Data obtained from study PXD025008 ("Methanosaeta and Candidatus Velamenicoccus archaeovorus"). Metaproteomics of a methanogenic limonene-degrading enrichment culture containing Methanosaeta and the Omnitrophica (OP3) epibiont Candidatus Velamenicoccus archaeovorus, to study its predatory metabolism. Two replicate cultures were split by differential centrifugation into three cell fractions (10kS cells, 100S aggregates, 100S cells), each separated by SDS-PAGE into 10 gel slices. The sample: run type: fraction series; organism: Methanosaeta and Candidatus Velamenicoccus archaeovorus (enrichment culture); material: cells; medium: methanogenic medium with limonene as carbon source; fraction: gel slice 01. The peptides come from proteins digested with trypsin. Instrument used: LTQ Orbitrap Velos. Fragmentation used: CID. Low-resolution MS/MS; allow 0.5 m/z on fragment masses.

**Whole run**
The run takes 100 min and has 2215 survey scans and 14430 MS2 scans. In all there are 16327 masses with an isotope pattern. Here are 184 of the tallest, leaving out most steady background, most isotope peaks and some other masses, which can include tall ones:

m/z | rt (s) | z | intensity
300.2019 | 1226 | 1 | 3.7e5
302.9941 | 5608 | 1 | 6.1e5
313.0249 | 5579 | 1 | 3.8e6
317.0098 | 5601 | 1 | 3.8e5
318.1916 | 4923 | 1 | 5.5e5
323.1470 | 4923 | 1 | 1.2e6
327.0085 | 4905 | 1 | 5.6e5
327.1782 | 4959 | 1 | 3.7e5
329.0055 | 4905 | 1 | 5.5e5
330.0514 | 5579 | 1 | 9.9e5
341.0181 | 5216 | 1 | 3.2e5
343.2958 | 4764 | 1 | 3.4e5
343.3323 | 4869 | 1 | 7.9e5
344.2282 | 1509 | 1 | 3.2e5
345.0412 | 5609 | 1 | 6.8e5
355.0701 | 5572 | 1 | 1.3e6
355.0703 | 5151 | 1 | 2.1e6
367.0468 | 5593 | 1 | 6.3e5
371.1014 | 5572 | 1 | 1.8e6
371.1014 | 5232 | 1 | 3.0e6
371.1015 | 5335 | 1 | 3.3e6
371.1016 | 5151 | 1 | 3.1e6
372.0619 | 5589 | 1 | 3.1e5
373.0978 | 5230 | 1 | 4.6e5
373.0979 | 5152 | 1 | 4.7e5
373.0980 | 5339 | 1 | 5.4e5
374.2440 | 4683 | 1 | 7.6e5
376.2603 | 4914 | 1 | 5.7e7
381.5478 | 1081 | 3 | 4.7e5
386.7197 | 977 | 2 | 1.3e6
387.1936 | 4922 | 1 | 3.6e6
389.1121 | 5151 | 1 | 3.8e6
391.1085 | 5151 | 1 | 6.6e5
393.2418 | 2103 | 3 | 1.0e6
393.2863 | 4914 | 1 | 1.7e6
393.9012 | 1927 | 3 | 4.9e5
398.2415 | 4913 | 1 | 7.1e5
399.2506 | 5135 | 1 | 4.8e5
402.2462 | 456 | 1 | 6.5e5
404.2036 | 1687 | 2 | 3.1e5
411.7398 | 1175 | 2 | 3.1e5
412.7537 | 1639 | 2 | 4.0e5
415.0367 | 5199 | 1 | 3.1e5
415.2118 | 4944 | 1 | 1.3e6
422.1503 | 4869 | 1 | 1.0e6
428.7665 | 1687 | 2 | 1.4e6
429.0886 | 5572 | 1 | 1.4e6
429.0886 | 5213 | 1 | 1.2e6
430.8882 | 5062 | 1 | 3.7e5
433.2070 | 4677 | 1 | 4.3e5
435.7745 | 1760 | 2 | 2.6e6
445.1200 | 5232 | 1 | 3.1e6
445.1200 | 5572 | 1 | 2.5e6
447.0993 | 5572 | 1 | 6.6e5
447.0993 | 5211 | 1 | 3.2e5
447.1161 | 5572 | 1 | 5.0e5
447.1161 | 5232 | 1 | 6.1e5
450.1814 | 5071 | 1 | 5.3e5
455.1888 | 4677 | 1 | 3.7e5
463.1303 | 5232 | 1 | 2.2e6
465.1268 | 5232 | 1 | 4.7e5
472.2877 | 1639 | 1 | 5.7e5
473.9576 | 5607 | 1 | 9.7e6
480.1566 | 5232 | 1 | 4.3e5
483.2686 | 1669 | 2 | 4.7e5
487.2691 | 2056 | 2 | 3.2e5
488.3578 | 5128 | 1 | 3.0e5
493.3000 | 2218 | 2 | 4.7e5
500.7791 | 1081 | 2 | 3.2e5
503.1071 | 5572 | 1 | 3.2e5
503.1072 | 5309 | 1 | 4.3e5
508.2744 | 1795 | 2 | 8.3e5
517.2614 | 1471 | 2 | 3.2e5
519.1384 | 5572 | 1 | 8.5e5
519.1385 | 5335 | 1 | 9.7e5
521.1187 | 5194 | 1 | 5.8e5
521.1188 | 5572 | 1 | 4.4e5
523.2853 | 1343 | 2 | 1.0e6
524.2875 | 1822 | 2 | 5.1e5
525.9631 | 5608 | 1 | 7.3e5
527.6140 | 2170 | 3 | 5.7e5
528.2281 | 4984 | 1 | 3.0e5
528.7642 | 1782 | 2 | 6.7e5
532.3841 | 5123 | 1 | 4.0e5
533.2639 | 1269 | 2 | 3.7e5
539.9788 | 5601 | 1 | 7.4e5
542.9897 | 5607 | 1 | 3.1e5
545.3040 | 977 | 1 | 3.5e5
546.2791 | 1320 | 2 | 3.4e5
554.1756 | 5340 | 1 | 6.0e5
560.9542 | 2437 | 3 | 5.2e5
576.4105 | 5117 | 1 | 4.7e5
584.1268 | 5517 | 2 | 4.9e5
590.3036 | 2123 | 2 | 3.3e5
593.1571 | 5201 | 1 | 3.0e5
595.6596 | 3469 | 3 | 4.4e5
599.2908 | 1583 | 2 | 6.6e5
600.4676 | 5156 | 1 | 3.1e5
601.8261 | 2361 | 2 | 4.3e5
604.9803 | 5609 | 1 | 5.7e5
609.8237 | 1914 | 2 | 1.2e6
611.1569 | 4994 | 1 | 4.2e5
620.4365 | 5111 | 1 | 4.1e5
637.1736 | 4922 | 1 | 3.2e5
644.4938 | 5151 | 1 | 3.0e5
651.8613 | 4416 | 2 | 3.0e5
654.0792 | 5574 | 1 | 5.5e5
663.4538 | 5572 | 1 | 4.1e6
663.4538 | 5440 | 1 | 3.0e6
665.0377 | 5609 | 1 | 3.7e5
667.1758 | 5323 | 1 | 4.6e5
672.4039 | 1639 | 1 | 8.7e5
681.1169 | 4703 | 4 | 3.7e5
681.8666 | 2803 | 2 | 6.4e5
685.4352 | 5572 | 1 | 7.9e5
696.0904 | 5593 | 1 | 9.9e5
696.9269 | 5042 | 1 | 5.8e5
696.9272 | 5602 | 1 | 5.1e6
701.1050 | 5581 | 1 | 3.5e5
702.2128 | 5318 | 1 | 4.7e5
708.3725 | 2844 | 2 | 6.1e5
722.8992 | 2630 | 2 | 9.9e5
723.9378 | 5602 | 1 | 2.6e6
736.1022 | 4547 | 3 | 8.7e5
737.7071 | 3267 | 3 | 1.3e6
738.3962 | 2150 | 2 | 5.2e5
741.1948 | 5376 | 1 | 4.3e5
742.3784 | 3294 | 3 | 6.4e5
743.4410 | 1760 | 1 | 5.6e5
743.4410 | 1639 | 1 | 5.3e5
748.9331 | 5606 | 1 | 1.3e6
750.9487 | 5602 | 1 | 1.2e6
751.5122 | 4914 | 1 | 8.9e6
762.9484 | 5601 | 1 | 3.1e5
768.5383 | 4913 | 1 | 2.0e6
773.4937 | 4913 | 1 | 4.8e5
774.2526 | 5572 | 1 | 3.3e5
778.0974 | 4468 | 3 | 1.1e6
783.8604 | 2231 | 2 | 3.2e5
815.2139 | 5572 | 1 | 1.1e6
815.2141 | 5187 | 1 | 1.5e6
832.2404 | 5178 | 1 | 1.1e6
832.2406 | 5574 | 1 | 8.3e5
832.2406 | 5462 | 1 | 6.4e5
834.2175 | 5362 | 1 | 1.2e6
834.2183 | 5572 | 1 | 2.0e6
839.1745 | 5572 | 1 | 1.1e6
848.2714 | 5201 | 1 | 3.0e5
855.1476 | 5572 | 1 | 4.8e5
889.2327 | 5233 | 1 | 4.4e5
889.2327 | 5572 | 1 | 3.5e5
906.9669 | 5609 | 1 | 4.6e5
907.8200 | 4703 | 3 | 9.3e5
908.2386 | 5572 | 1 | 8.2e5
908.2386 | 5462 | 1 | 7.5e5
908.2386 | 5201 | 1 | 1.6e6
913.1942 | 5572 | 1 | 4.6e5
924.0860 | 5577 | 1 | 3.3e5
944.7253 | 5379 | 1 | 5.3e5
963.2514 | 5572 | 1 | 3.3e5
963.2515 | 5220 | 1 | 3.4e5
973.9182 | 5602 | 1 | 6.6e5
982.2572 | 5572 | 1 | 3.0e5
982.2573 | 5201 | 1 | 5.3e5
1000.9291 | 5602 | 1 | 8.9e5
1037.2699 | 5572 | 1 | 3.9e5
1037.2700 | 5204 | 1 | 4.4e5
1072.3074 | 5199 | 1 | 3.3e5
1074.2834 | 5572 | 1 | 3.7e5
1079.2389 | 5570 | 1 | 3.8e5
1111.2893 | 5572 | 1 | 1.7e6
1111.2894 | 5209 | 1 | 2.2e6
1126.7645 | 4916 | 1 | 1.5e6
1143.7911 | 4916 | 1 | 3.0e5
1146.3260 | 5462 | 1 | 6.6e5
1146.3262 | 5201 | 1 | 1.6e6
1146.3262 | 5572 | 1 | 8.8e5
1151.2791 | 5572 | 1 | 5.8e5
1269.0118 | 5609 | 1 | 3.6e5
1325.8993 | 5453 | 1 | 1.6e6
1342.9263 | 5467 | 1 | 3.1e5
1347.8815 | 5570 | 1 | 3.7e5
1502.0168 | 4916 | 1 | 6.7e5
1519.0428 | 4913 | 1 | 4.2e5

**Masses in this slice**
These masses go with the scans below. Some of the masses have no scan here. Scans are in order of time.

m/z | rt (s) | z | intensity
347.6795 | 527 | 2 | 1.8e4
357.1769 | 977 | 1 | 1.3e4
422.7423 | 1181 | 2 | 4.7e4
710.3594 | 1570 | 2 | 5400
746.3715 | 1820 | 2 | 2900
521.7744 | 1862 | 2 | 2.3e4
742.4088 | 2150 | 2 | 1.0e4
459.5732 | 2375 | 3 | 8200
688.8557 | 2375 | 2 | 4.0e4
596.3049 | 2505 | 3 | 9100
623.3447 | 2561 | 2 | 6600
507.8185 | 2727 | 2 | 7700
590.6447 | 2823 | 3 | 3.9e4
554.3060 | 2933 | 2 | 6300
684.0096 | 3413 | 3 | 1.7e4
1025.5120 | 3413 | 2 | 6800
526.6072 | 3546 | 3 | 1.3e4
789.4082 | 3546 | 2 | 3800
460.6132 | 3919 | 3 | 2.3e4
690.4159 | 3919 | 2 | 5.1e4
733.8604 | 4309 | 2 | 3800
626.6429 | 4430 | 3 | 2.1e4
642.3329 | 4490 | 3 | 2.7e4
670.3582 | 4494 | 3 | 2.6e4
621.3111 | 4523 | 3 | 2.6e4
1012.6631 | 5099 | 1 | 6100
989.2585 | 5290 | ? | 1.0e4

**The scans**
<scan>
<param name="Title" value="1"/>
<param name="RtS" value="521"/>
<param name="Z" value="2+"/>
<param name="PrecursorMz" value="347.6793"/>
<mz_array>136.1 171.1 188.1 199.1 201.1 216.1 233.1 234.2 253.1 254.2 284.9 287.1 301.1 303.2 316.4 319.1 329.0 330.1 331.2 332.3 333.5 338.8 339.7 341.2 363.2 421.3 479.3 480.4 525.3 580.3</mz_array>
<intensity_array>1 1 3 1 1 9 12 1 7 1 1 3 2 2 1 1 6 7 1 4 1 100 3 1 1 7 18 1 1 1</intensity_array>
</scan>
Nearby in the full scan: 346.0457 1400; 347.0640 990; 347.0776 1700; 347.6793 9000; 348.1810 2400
Ion assignments: 332.3 y4, 479.3 y5, 216.1 b2, 188.1 a2, 338.8 precursor-H2O(2+), 480.4 y5 iso1
Best candidate: NTFGAGK
Probability correct: 90%
Other candidates: none close

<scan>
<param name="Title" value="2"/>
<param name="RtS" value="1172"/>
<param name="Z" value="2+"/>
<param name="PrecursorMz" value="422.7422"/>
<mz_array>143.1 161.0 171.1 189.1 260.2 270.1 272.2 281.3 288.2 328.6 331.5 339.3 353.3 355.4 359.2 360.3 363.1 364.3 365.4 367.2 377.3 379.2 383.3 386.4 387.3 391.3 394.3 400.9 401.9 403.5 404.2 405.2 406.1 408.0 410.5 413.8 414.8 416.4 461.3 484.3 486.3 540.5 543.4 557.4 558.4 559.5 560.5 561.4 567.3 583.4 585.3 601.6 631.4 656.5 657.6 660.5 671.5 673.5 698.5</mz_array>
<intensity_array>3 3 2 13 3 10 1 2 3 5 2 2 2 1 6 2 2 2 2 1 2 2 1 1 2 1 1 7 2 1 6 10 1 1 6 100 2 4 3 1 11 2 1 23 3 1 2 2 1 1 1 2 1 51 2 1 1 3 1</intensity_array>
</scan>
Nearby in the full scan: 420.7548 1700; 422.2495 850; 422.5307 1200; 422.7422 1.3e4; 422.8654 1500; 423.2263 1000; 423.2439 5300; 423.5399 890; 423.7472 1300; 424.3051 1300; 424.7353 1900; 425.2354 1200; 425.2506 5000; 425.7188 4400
Ion assignments: 486.3 y4, 557.4 y5, 656.5 y6, 189.1 b2, 288.2 b3, 359.2 b4, 270.1 b3-H2O, 161.0 a2, 413.8 precursor-H2O(2+), 360.3 b4 iso1, 558.4 y5 iso1, 657.6 y6 iso1
Best candidate: STVAPELK
Probability correct: 99%
Other candidates: none close

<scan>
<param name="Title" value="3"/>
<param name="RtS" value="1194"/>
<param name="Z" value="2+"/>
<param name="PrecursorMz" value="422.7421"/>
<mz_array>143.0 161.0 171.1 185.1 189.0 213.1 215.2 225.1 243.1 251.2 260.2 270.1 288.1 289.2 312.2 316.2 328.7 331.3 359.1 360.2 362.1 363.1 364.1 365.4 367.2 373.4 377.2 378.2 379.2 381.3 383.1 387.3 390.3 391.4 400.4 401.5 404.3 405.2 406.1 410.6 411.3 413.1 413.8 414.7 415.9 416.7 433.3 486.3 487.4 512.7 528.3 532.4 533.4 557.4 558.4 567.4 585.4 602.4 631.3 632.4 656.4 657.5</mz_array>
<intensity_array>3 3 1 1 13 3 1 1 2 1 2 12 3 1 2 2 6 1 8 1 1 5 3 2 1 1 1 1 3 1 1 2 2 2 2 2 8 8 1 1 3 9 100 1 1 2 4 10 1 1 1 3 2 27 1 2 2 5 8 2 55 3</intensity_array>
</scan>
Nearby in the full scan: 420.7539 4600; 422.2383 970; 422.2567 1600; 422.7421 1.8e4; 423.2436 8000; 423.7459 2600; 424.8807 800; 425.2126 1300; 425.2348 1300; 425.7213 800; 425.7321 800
Same precursor as scan 2 and at about the same time. Recurring here: scan 2's b2, b3, b4, y4, y5 and y6.
Ion assignments: 486.3 y4, 557.4 y5, 656.4 y6, 328.7 y6(2+), 189.0 b2, 288.1 b3, 359.1 b4, 585.4 b6, 270.1 b3-H2O, 161.0 a2, 413.8 precursor-H2O(2+), 360.2 b4 iso1, 487.4 y4 iso1, 558.4 y5 iso1, 657.5 y6 iso1
Best candidate: STVAPELK
Probability correct: 99%
Other candidates: none close

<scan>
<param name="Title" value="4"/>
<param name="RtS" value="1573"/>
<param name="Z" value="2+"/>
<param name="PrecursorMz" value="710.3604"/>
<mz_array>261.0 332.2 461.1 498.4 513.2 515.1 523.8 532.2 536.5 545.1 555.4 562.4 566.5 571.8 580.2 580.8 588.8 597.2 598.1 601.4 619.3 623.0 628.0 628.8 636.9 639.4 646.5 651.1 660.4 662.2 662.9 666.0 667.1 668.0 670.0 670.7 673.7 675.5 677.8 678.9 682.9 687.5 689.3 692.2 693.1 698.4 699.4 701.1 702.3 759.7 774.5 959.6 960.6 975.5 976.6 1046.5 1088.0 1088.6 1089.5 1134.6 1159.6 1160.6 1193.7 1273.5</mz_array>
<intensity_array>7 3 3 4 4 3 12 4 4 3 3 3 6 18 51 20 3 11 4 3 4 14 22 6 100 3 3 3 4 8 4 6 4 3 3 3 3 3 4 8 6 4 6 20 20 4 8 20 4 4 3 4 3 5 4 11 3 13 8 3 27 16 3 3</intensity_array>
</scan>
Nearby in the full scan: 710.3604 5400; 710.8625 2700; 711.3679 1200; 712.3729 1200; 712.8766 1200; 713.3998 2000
Ion assignments: 261.0 y2, 332.2 y3, 461.1 y4, 660.4 y6, 774.5 y7, 975.5 y9, 1046.5 y10, 523.8 y10(2+), 597.2 y11(2+), 646.5 b6, 959.6 b9, 1088.6 b10, 1159.6 b11, 580.2 b11(2+), 636.9 b12(2+), 701.1 precursor-H2O(2+), 1089.5 b10 iso1, 1160.6 b11 iso1
Best candidate: LIM[+15.9949]ASNNKAEALE
Probability correct: 99%
Other candidates: none close

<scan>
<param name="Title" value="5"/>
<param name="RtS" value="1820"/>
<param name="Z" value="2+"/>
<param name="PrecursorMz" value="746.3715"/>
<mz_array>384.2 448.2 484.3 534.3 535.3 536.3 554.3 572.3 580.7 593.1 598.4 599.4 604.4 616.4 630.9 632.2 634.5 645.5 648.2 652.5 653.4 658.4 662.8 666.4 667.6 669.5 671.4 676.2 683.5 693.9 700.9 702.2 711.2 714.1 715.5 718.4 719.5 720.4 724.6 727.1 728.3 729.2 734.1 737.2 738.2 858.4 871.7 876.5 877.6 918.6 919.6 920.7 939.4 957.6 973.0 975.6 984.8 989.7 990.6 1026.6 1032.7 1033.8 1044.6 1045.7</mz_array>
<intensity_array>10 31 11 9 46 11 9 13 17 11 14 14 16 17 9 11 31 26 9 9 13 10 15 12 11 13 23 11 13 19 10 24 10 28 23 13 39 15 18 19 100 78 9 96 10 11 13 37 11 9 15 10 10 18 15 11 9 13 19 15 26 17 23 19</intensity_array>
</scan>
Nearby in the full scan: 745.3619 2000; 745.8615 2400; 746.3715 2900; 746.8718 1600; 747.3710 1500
Ion assignments: 448.2 y4, 535.3 y5, 634.5 y6, 876.5 y8, 975.6 y9, 1032.7 y10, 645.5 y12(2+), 616.4 b6, 858.4 b8, 957.6 b9, 1044.6 b10, 598.4 b6-H2O, 599.4 b6-NH3, 1026.6 b10-H2O, 737.2 precursor-H2O(2+), 536.3 y5 iso1, 877.6 y8 iso1, 1033.8 y10 iso1, 1045.7 b10 iso1
Best candidate: TTEQGVELVSGPM[+15.9949]K
Probability correct: 99%
Other candidates: none close

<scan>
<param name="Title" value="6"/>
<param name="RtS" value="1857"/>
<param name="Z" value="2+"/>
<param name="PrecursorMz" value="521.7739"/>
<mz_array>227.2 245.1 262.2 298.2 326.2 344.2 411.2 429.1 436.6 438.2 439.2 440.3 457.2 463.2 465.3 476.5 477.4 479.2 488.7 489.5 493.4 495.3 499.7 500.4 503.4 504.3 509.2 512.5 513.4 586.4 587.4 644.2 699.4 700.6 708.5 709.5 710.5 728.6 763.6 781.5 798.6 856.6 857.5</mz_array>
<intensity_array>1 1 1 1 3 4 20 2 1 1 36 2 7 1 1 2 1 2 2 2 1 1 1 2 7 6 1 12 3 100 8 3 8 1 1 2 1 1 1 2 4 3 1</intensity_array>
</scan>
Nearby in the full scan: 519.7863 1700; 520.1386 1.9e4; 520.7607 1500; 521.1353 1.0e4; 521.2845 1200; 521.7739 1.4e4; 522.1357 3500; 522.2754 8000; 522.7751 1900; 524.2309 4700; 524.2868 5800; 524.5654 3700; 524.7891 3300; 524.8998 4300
Ion assignments: 586.4 y6, 699.4 y7, 798.6 y8, 344.2 b3, 457.2 b4, 326.2 b3-H2O, 439.2 b4-H2O, 512.5 precursor-H2O(2+), 440.3 b4-H2O iso1, 587.4 y6 iso1, 700.6 y7 iso1
Best candidate: EDVIPAGVDK
Probability correct: 99%
Other candidates: none close

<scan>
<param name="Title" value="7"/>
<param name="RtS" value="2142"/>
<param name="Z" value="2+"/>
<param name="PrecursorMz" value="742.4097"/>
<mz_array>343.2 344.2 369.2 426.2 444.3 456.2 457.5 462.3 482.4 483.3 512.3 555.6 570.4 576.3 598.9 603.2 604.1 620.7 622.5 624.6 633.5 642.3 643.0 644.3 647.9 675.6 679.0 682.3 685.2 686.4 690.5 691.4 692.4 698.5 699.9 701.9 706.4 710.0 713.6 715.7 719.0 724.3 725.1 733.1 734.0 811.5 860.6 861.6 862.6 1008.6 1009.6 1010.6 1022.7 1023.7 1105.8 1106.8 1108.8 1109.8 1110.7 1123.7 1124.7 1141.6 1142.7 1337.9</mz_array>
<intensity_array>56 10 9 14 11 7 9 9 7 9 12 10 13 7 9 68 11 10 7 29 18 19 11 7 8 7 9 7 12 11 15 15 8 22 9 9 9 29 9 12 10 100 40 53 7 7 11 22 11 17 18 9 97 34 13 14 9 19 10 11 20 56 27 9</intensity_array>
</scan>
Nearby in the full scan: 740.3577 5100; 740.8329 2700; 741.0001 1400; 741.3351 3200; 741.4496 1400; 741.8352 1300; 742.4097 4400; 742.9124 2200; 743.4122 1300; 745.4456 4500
Ion assignments: 343.2 y3, 456.2 y4, 570.4 y5, 698.5 y6, 811.5 y7, 1022.7 y9, 1109.8 y10, 555.6 y10(2+), 598.9 y11(2+), 462.3 b5, 1141.6 b11, 1337.9 b13, 444.3 b5-H2O, 733.1 precursor-H2O(2+), 1023.7 y9 iso1, 1110.7 y10 iso1, 1142.7 b11 iso1
Best candidate: LSSSSPNLQNIPVK
Probability correct: 99%
Other candidates: none close

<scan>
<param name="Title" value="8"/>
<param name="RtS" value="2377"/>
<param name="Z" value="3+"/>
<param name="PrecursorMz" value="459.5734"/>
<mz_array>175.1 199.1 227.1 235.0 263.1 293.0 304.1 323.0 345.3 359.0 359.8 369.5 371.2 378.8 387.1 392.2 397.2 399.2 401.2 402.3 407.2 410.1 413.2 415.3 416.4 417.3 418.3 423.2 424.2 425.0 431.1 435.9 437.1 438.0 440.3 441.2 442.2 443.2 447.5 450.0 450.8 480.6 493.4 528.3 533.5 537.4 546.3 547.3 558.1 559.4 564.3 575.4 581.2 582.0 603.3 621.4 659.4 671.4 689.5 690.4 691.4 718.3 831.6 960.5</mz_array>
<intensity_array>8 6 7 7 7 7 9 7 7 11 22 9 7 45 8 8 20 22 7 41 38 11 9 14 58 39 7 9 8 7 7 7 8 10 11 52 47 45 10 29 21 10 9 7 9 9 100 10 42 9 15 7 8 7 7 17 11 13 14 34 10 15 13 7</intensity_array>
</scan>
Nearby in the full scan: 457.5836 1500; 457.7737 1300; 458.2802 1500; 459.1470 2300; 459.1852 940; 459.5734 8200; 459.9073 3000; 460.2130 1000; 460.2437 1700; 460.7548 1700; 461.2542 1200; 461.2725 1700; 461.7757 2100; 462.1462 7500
Ion assignments: 175.1 y1, 304.1 y2, 417.3 y3, 546.3 y4, 659.4 y5, 378.8 y6(2+), 407.2 y7(2+), 558.1 y10(2+), 263.1 b2, 392.2 b3, 564.3 b5, 621.4 b6, 718.3 b7, 359.8 b7(2+), 831.6 b8, 416.4 b8(2+), 960.5 b9, 480.6 b9(2+), 537.4 b10(2+), 603.3 b6-H2O, 493.4 y9(2+) or b4, 418.3 y3 iso1, 547.3 y4 iso1
Best candidate: VYETAGPIEIER
Probability correct: 99%
Other candidates: none close

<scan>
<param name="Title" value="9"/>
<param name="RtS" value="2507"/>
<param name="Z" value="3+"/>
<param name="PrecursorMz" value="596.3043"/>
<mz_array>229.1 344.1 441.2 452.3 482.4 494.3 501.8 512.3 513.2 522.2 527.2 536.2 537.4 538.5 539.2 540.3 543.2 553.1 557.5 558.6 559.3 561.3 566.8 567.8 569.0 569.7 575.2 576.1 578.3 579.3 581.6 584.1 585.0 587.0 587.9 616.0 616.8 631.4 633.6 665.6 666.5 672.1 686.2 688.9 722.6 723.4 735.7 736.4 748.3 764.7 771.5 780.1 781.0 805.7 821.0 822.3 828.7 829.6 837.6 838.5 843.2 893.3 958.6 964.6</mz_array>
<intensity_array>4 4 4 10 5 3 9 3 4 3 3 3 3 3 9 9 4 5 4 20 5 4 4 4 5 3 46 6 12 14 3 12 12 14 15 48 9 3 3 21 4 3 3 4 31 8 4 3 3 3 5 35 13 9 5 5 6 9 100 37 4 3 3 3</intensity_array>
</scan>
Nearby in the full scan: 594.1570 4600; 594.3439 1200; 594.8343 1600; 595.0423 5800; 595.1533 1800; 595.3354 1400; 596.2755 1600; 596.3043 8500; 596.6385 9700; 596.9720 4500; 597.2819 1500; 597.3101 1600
Ion assignments: 452.3 y8(2+), 501.8 y9(2+), 558.6 y10(2+), 616.0 y11(2+), 665.6 y12(2+), 722.6 y13(2+), 780.1 y14(2+), 837.6 y15(2+), 229.1 b2, 344.1 b3, 821.0 b15(2+), 441.2 b4-NH3, 539.2 b5-H2O, 540.3 b5-NH3
Best candidate: LN[+0.9840]DNVDIVGM[+15.9949]RPEIGK
Probability correct: 95%
Other candidates: none close

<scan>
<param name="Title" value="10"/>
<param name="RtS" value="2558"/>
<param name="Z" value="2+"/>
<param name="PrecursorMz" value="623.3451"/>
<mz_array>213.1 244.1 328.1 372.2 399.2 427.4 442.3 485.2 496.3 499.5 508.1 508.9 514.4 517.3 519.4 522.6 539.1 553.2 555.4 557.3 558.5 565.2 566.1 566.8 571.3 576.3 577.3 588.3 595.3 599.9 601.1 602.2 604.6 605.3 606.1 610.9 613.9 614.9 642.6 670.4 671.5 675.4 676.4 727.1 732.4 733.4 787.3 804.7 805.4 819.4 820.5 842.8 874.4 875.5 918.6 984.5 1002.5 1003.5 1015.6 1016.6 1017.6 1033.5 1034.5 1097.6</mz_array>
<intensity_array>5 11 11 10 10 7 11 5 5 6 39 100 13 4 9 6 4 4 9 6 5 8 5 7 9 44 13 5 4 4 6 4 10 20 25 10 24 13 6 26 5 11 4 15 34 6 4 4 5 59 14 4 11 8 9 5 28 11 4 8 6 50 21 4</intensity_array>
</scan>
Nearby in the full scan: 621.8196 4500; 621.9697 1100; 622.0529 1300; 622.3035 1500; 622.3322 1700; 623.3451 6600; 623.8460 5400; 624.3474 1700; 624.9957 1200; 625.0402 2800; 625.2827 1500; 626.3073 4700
Ion assignments: 244.1 y2, 372.2 y3, 519.4 y4, 576.3 y5, 675.4 y6, 732.4 y7, 819.4 y8, 918.6 y9, 1033.5 y10, 517.3 y10(2+), 566.8 y11(2+), 213.1 b2, 328.1 b3, 427.4 b4, 514.4 b5, 571.3 b6, 670.4 b7, 874.4 b9, 1002.5 b10, 1015.6 y10-H2O, 496.3 b5-H2O, 984.5 b10-H2O, 399.2 a4, 577.3 y5 iso1, 671.5 b7 iso1, 676.4 y6 iso1, 733.4 y7 iso1, 820.5 y8 iso1, 875.5 b9 iso1, 1003.5 b10 iso1, 1034.5 y10 iso1
Best candidate: IVDVSGVGFQPK
Probability correct: 99%
Other candidates: none close

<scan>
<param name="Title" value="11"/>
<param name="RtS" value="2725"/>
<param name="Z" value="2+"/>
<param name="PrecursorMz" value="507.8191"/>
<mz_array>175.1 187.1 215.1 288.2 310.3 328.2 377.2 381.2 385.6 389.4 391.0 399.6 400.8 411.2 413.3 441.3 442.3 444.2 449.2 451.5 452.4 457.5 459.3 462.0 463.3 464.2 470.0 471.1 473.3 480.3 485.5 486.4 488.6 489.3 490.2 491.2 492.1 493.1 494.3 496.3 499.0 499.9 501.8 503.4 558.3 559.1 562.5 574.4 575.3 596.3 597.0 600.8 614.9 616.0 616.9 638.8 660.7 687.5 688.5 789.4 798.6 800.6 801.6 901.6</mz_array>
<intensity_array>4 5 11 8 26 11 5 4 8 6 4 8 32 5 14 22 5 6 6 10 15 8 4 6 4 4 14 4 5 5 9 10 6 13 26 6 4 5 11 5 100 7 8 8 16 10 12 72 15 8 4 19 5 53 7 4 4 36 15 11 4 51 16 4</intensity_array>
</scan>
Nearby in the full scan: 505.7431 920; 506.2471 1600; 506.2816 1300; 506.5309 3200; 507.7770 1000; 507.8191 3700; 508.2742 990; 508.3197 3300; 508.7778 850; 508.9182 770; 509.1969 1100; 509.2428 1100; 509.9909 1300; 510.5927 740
Ion assignments: 175.1 y1, 288.2 y2, 389.4 y3, 503.4 y4, 574.4 y5, 687.5 y6, 800.6 y7, 400.8 y7(2+), 901.6 y8, 451.5 y8(2+), 215.1 b2, 328.2 b3, 441.3 b4, 310.3 b3-H2O, 494.3 b5-H2O, 187.1 a2, 413.3 a4, 499.0 precursor-H2O(2+), 442.3 b4 iso1, 575.3 y5 iso1, 688.5 y6 iso1, 801.6 y7 iso1
Best candidate: LTLLANTLR
Probability correct: 99%
Other candidates: none close

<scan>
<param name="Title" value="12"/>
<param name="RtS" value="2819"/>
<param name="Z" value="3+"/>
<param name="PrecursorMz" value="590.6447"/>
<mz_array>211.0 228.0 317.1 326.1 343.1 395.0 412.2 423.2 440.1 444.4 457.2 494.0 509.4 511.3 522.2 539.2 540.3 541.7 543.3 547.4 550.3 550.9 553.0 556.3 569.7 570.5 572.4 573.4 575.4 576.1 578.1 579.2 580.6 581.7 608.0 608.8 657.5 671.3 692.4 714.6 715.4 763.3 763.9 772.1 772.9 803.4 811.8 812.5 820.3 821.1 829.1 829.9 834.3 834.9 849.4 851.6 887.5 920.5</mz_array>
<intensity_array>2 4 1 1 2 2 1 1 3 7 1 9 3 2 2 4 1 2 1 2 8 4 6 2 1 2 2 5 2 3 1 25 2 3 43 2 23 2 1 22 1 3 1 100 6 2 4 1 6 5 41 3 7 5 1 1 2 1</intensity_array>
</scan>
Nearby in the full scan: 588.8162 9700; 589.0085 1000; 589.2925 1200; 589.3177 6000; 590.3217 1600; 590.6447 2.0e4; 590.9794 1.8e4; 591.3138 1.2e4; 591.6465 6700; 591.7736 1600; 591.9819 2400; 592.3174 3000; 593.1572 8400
Against scan 9, this peptide measures about 16.98 Da lighter. Shifted by that mass, divided by the ion's charge: that scan's y8(2+) to 444.4, y10(2+) to 550.3, y11(2+) to 608.0, y12(2+) to 657.5, y13(2+) to 714.6.
Ion assignments: 444.4 y8(2+), 494.0 y9(2+), 550.3 y10(2+), 608.0 y11(2+), 657.5 y12(2+), 714.6 y13(2+), 772.1 y14(2+), 829.1 y15(2+), 228.0 b2, 556.3 b5, 440.1 b4-NH3, 539.2 b5-NH3, 540.3 b5-NH3 iso1
Best candidate: LNDNVDIVGMRPEIGK
Probability correct: 99%
Other candidates: none close

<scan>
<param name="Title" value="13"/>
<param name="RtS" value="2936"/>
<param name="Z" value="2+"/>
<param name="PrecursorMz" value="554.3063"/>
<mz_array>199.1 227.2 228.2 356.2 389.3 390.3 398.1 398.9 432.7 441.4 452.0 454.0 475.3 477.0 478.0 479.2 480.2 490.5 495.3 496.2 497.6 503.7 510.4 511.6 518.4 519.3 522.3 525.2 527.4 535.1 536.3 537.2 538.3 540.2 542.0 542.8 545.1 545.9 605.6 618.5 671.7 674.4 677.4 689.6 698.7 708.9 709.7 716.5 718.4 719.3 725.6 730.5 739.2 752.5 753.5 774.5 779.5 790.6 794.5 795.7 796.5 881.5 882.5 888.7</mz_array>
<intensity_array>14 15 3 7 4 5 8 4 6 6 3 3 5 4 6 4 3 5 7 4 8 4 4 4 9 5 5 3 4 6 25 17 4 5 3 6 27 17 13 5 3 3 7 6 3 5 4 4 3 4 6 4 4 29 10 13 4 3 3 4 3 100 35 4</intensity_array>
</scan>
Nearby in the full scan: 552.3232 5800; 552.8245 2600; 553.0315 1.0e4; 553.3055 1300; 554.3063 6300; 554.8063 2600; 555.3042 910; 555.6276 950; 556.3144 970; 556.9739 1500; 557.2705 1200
Ion assignments: 389.3 y3, 752.5 y6, 881.5 y7, 227.2 b2, 356.2 b3, 199.1 a2, 753.5 y6 iso1, 882.5 y7 iso1
Best candidate: IIEFDTTLR
Probability correct: 99%
Other candidates: none close

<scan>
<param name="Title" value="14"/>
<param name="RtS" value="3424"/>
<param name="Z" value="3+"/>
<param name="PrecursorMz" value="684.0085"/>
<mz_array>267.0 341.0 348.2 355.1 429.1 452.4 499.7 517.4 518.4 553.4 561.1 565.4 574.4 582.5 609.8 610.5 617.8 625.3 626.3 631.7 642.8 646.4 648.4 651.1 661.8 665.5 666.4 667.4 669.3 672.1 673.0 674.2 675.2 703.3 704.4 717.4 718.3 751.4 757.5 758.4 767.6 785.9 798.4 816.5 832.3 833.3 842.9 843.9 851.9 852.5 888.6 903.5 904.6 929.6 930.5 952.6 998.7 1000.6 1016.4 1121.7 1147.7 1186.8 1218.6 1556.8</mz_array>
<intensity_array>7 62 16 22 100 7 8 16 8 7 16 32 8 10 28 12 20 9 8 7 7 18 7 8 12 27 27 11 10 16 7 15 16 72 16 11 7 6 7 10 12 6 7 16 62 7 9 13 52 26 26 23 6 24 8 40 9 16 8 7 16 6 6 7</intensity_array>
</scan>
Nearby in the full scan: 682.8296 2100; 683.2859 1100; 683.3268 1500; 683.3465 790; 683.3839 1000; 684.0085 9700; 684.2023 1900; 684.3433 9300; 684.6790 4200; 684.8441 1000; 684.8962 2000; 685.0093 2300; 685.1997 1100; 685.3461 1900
Ion assignments: 517.4 y4, 646.4 y5, 703.3 y6, 903.5 y8, 452.4 y8(2+), 1121.7 y10, 617.8 y11(2+), 851.9 y16(2+), 348.2 b3, 717.4 b7, 816.5 b8, 929.6 b9, 1147.7 b11, 574.4 b11(2+), 1218.6 b12, 609.8 b12(2+), 674.2 b13(2+), 767.6 b15(2+), 888.6 b17(2+), 952.6 b18(2+), 798.4 b8-H2O, 998.7 b10-H2O, 565.4 b11-H2O(2+), 665.5 b13-H2O(2+), 758.4 b15-H2O(2+), 832.3 y7 or b16(2+), 1016.4 b10 or y9-H2O, 704.4 y6 iso1, 904.6 y8 iso1, 930.5 b9 iso1
Best candidate: YAIPQGSVISMAEGEEIQK
Probability correct: 99%
Other candidates: none close

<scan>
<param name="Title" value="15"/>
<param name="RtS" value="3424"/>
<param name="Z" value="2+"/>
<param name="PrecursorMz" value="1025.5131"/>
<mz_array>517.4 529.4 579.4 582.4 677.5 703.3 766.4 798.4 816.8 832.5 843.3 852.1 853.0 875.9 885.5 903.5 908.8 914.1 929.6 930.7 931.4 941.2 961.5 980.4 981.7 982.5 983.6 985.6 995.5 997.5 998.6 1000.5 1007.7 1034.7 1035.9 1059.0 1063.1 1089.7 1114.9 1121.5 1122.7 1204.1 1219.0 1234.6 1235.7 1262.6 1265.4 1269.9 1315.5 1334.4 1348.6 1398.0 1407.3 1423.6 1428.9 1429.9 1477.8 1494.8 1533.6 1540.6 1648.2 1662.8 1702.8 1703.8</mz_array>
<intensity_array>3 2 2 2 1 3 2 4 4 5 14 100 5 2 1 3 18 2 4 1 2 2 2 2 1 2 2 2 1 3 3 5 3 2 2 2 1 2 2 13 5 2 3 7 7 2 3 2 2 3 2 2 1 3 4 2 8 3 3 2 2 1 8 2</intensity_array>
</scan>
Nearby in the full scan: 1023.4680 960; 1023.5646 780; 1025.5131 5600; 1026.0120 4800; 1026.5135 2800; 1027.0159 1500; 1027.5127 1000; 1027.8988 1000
The same neutral mass as scan 14, at another charge and at about the same time. Shared peaks include that scan's b9, y4, y6, y8, y10 and y16(2+).
Ion assignments: 517.4 y4, 703.3 y6, 832.5 y7, 903.5 y8, 1121.5 y10, 1234.6 y11, 1477.8 y14, 1702.8 y16, 852.1 y16(2+), 908.8 y17(2+), 929.6 b9, 1533.6 b15, 843.3 y16-H2O(2+), 798.4 b8-H2O, 998.6 b10-H2O, 930.7 b9 iso1, 1122.7 y10 iso1, 1235.7 y11 iso1, 1703.8 y16 iso1
Best candidate: YAIPQGSVISMAEGEEIQK
Probability correct: 99%
Other candidates: none close

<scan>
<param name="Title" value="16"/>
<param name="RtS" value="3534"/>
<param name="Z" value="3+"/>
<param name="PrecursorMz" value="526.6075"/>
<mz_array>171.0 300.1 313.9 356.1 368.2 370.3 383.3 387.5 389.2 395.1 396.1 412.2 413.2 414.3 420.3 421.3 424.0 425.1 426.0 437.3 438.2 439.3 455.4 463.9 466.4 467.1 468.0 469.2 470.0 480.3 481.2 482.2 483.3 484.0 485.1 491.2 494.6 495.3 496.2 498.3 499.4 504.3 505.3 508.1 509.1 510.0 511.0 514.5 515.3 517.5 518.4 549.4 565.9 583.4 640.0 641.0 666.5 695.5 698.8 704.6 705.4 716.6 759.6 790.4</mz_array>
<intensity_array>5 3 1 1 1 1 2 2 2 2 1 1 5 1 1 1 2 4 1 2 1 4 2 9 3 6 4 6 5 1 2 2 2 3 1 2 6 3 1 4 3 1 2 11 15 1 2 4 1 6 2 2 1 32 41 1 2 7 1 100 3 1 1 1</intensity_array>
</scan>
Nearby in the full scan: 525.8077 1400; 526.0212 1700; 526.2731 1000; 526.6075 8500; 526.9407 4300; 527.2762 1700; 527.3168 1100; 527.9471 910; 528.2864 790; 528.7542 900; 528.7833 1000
Ion assignments: 640.0 y11(2+), 704.6 y12(2+), 171.0 b2, 300.1 b3, 413.2 b4, 463.9 y12-H2O(3+), 509.1 b5-NH3, 583.4 y10(2+) or b6, 414.3 b4 iso1, 510.0 b5-NH3 iso1
Best candidate: GLELLGM[+15.9949]LKEDSEK
Probability correct: 90%
Other candidates: none close

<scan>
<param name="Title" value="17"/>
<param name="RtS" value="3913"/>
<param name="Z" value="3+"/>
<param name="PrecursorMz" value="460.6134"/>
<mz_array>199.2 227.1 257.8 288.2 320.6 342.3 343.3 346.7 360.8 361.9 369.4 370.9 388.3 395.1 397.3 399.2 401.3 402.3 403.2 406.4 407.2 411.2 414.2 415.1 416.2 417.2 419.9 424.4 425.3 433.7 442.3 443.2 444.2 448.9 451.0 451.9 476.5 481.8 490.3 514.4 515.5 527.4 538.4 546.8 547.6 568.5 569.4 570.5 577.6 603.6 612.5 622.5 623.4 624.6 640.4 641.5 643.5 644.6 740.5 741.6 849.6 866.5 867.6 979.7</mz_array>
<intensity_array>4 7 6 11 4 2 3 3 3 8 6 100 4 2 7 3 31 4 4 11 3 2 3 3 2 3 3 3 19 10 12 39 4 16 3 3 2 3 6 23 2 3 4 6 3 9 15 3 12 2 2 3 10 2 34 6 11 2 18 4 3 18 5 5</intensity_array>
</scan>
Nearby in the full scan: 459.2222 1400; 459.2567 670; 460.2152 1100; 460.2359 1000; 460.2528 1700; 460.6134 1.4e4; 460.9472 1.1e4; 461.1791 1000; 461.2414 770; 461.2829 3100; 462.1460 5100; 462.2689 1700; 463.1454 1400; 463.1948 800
Ion assignments: 288.2 y2, 401.3 y3, 514.4 y4, 257.8 y4(2+), 643.5 y5, 740.5 y6, 370.9 y6(2+), 406.4 y7(2+), 577.6 y10(2+), 342.3 b3, 569.4 b5, 640.4 b6, 369.4 b7(2+), 866.5 b8, 433.7 b8(2+), 979.7 b9, 490.3 b9(2+), 361.9 y6-H2O(2+), 568.5 y10-H2O(2+), 623.4 b6-NH3, 199.2 a2, 402.3 y3 iso1, 515.5 y4 iso1, 570.5 b5 iso1, 624.6 b6-NH3 iso1, 641.5 b6 iso1, 644.6 y5 iso1, 741.6 y6 iso1, 867.6 b8 iso1
Best candidate: LLDLNAPEIIIR
Probability correct: 99%
Other candidates: none close

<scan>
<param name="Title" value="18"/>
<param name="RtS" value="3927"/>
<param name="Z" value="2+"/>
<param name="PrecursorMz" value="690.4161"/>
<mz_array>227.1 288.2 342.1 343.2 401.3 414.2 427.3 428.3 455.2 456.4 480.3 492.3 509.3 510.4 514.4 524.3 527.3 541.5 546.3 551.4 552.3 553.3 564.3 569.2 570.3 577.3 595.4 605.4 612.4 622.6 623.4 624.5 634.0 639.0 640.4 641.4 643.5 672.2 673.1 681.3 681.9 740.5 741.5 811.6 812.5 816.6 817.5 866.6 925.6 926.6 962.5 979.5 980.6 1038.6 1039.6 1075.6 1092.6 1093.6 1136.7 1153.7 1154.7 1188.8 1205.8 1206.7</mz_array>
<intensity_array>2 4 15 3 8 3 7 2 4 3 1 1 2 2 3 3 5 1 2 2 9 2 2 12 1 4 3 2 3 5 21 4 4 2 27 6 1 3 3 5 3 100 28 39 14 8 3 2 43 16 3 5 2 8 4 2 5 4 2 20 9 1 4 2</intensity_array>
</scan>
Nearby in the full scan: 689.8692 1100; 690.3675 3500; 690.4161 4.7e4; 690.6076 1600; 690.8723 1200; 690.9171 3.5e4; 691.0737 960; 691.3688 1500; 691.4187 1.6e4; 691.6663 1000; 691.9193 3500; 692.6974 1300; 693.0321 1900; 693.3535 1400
Same neutral mass as scan 17, in a different charge state and at about the same time. Recurring here: that scan's b6, b9, y2, y3, y4, y5, y6 and y10(2+).
Ion assignments: 288.2 y2, 401.3 y3, 514.4 y4, 643.5 y5, 740.5 y6, 811.6 y7, 925.6 y8, 1038.6 y9, 1153.7 y10, 577.3 y10(2+), 634.0 y11(2+), 227.1 b2, 342.1 b3, 455.2 b4, 569.2 b5, 640.4 b6, 979.5 b9, 1092.6 b10, 1205.8 b11, 552.3 b5-NH3, 623.4 b6-NH3, 962.5 b9-NH3, 1075.6 b10-NH3, 427.3 a4, 612.4 a6, 553.3 b5-NH3 iso1, 570.3 b5 iso1, 624.5 b6-NH3 iso1, 641.4 b6 iso1, 741.5 y6 iso1, 812.5 y7 iso1, 926.6 y8 iso1, 980.6 b9 iso1, 1039.6 y9 iso1, 1093.6 b10 iso1, 1154.7 y10 iso1, 1206.7 b11 iso1
Best candidate: LLDLNAPEIIIR
Probability correct: 99%
Other candidates: none close

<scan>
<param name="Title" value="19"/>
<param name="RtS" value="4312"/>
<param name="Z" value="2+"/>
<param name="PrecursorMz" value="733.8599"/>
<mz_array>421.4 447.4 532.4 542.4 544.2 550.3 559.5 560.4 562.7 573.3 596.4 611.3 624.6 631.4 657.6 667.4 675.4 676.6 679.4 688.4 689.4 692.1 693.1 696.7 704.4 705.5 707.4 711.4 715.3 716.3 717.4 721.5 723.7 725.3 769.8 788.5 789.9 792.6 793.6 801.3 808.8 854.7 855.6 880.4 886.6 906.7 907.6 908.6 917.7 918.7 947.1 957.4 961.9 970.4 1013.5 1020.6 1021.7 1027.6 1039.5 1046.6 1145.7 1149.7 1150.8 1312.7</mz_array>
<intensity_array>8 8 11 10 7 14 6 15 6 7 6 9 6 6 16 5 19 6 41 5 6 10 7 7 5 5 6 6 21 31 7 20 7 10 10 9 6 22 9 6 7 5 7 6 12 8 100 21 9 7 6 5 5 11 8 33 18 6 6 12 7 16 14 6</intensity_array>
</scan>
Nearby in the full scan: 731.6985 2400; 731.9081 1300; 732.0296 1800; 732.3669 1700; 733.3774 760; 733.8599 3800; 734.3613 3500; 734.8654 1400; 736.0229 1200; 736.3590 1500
Ion assignments: 421.4 y3, 550.3 y4, 679.4 y5, 792.6 y6, 907.6 y7, 1020.6 y8, 1149.7 y9, 1312.7 y10, 705.5 y11(2+), 447.4 b4, 560.4 b5, 675.4 b6, 788.5 b7, 1046.6 b9, 1145.7 b10, 542.4 b5-H2O, 532.4 a5 or y4-H2O, 676.6 b6 iso1, 793.6 y6 iso1, 908.6 y7 iso1, 1021.7 y8 iso1, 1150.8 y9 iso1
Best candidate: GPYEIDLEEVFR
Probability correct: 99%
Other candidates: none close

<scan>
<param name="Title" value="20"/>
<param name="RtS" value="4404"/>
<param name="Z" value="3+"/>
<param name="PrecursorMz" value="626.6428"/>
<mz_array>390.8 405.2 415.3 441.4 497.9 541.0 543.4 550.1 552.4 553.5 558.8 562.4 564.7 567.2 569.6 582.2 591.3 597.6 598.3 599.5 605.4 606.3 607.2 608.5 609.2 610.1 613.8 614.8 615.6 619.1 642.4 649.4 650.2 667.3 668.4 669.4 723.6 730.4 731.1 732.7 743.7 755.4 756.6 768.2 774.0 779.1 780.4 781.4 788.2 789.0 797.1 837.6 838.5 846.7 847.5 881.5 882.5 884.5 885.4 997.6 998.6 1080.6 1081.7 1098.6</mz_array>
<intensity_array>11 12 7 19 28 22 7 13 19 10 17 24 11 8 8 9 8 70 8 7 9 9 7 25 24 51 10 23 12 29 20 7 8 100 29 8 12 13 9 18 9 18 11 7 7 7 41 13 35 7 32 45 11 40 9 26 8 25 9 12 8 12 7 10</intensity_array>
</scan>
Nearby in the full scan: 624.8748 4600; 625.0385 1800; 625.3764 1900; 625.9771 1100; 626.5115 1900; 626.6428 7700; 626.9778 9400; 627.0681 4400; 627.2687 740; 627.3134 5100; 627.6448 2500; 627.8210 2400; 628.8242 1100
Ion assignments: 405.2 y3, 552.4 y4, 667.3 y5, 780.4 y6, 390.8 y6(2+), 881.5 y7, 441.4 y7(2+), 497.9 y8(2+), 562.4 y9(2+), 619.1 y10(2+), 732.7 y12(2+), 797.1 y13(2+), 846.7 y14(2+), 415.3 b4, 543.4 b5, 642.4 b6, 755.4 b7, 884.5 b8, 997.6 b9, 1098.6 b10, 550.1 b10(2+), 606.3 b11(2+), 788.2 b14(2+), 649.4 y5-H2O, 837.6 y14-H2O(2+), 541.0 b10-H2O(2+), 597.6 b11-H2O(2+), 779.1 b14-H2O(2+), 781.4 y6 iso1, 882.5 y7 iso1, 885.4 b8 iso1, 998.6 b9 iso1
Best candidate: GEVEQVLELTLDM[+15.9949]TER
Probability correct: 99%
Other candidates: none close

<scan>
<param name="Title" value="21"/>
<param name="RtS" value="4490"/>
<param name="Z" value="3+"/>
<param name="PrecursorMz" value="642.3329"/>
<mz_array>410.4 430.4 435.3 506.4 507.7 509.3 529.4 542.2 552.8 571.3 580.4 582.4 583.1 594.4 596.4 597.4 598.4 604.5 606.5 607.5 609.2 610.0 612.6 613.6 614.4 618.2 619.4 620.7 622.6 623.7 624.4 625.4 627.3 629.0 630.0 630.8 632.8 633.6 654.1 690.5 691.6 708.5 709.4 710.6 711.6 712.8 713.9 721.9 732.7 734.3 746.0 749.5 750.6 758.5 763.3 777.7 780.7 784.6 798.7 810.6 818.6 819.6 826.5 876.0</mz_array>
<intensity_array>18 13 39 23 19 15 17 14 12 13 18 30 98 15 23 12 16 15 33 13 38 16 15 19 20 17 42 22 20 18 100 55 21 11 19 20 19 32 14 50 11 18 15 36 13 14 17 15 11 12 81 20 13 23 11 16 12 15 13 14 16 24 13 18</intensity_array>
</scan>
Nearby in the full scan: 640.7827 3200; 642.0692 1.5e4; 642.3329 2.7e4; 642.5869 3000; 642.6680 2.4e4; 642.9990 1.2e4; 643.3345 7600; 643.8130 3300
Ion assignments: 435.3 y3, 506.4 y4, 619.4 y5, 690.5 y6, 624.4 y11(2+), 758.5 y14(2+), 654.1 b12(2+), 710.6 b13(2+), 746.0 b14(2+), 819.6 b15(2+), 876.0 b16(2+), 691.6 y6 iso1
Best candidate: M[+15.9949]YVPGNLEDSIALAFIR
Probability correct: 90%
Other candidates: none close

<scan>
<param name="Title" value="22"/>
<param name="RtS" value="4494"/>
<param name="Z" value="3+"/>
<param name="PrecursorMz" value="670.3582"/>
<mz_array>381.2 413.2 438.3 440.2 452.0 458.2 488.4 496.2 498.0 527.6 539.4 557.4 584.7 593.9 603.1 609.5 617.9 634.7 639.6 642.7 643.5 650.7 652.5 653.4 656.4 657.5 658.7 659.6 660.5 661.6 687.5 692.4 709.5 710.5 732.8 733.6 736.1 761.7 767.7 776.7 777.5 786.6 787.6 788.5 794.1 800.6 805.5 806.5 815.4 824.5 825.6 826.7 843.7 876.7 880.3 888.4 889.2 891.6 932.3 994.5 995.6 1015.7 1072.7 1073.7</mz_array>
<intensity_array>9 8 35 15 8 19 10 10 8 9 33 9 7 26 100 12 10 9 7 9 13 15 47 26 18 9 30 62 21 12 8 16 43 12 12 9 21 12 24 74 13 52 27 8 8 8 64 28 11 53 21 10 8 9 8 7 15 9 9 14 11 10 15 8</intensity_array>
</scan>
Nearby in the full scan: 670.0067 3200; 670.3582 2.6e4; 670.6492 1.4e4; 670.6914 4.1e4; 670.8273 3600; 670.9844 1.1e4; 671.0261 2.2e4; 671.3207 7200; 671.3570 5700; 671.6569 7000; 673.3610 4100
Ion assignments: 381.2 y3, 438.3 y4, 539.4 y5, 652.5 y6, 709.5 y7, 824.5 y8, 994.5 y10, 498.0 y10(2+), 603.1 y12(2+), 659.6 y13(2+), 776.7 y15(2+), 876.7 y17(2+), 458.2 b5, 805.5 b8, 1015.7 b10, 1072.7 b11, 736.1 b15(2+), 786.6 b16(2+), 888.4 b18(2+), 440.2 b5-H2O, 692.4 b7 or y7-NH3, 932.3 b19(2+) or y18-H2O(2+), 653.4 y6 iso1, 710.5 y7 iso1, 806.5 b8 iso1, 825.6 y8 iso1, 995.6 y10 iso1, 1073.7 b11 iso1
Best candidate: AGETVSFLPIGIDGITGFSK
Probability correct: 99%
Other candidates: none close

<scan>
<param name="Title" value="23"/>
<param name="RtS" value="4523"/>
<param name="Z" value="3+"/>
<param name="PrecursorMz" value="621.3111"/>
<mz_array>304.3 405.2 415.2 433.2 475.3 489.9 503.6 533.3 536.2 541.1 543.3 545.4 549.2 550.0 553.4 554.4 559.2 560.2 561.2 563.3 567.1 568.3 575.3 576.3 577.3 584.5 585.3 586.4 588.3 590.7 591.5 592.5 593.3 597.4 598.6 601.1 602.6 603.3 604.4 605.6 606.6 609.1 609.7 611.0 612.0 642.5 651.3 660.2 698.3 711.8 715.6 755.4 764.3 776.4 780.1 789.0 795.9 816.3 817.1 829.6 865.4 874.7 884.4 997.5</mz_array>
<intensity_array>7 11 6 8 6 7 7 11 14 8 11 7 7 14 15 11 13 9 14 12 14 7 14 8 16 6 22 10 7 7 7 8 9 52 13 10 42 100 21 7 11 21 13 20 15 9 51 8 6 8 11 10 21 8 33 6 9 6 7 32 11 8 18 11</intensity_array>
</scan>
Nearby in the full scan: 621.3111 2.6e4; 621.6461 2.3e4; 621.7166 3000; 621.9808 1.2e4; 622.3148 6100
Compared with scan 20, the neutral mass is about 16.00 Da lighter. Recurring here: that scan's b4, b5, b7, b8, b9, b10(2+), b11(2+) and y3. Shifted by that mass, divided by the ion's charge: scan 20's b14(2+) to 780.1, y4 to 536.2, y5 to 651.3, y6 to 764.3, y7 to 865.4.
Ion assignments: 405.2 y3, 536.2 y4, 651.3 y5, 764.3 y6, 865.4 y7, 433.2 y7(2+), 489.9 y8(2+), 611.0 y10(2+), 660.2 y11(2+), 789.0 y13(2+), 415.2 b4, 543.3 b5, 755.4 b7, 884.4 b8, 997.5 b9, 550.0 b10(2+), 606.6 b11(2+), 780.1 b14(2+), 545.4 y9-H2O(2+), 829.6 y14-H2O(2+), 597.4 b11-H2O(2+)
Best candidate: GEVEQVLELTLDMTER
Probability correct: 99%
Other candidates: none close

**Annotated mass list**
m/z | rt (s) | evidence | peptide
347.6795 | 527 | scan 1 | NTFGAGK
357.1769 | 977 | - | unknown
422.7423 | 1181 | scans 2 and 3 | STVAPELK
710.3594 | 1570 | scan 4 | LIM[+15.9949]ASNNKAEALE
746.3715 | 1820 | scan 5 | TTEQGVELVSGPM[+15.9949]K
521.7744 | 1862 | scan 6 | EDVIPAGVDK
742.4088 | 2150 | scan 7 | LSSSSPNLQNIPVK
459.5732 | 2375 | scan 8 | VYETAGPIEIER
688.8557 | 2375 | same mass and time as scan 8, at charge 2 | VYETAGPIEIER
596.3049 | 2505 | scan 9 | LN[+0.9840]DNVDIVGM[+15.9949]RPEIGK
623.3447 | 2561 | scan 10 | IVDVSGVGFQPK
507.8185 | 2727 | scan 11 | LTLLANTLR
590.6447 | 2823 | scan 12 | LNDNVDIVGMRPEIGK
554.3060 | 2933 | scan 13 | IIEFDTTLR
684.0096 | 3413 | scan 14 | YAIPQGSVISMAEGEEIQK
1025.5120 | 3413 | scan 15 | YAIPQGSVISMAEGEEIQK
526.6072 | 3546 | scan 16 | GLELLGM[+15.9949]LKEDSEK
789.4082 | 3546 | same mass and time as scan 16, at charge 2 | GLELLGM[+15.9949]LKEDSEK
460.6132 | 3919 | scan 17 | LLDLNAPEIIIR
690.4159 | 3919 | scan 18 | LLDLNAPEIIIR
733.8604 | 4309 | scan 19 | GPYEIDLEEVFR
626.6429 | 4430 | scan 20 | GEVEQVLELTLDM[+15.9949]TER
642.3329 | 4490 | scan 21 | M[+15.9949]YVPGNLEDSIALAFIR
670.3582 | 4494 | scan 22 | AGETVSFLPIGIDGITGFSK
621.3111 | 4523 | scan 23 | GEVEQVLELTLDMTER
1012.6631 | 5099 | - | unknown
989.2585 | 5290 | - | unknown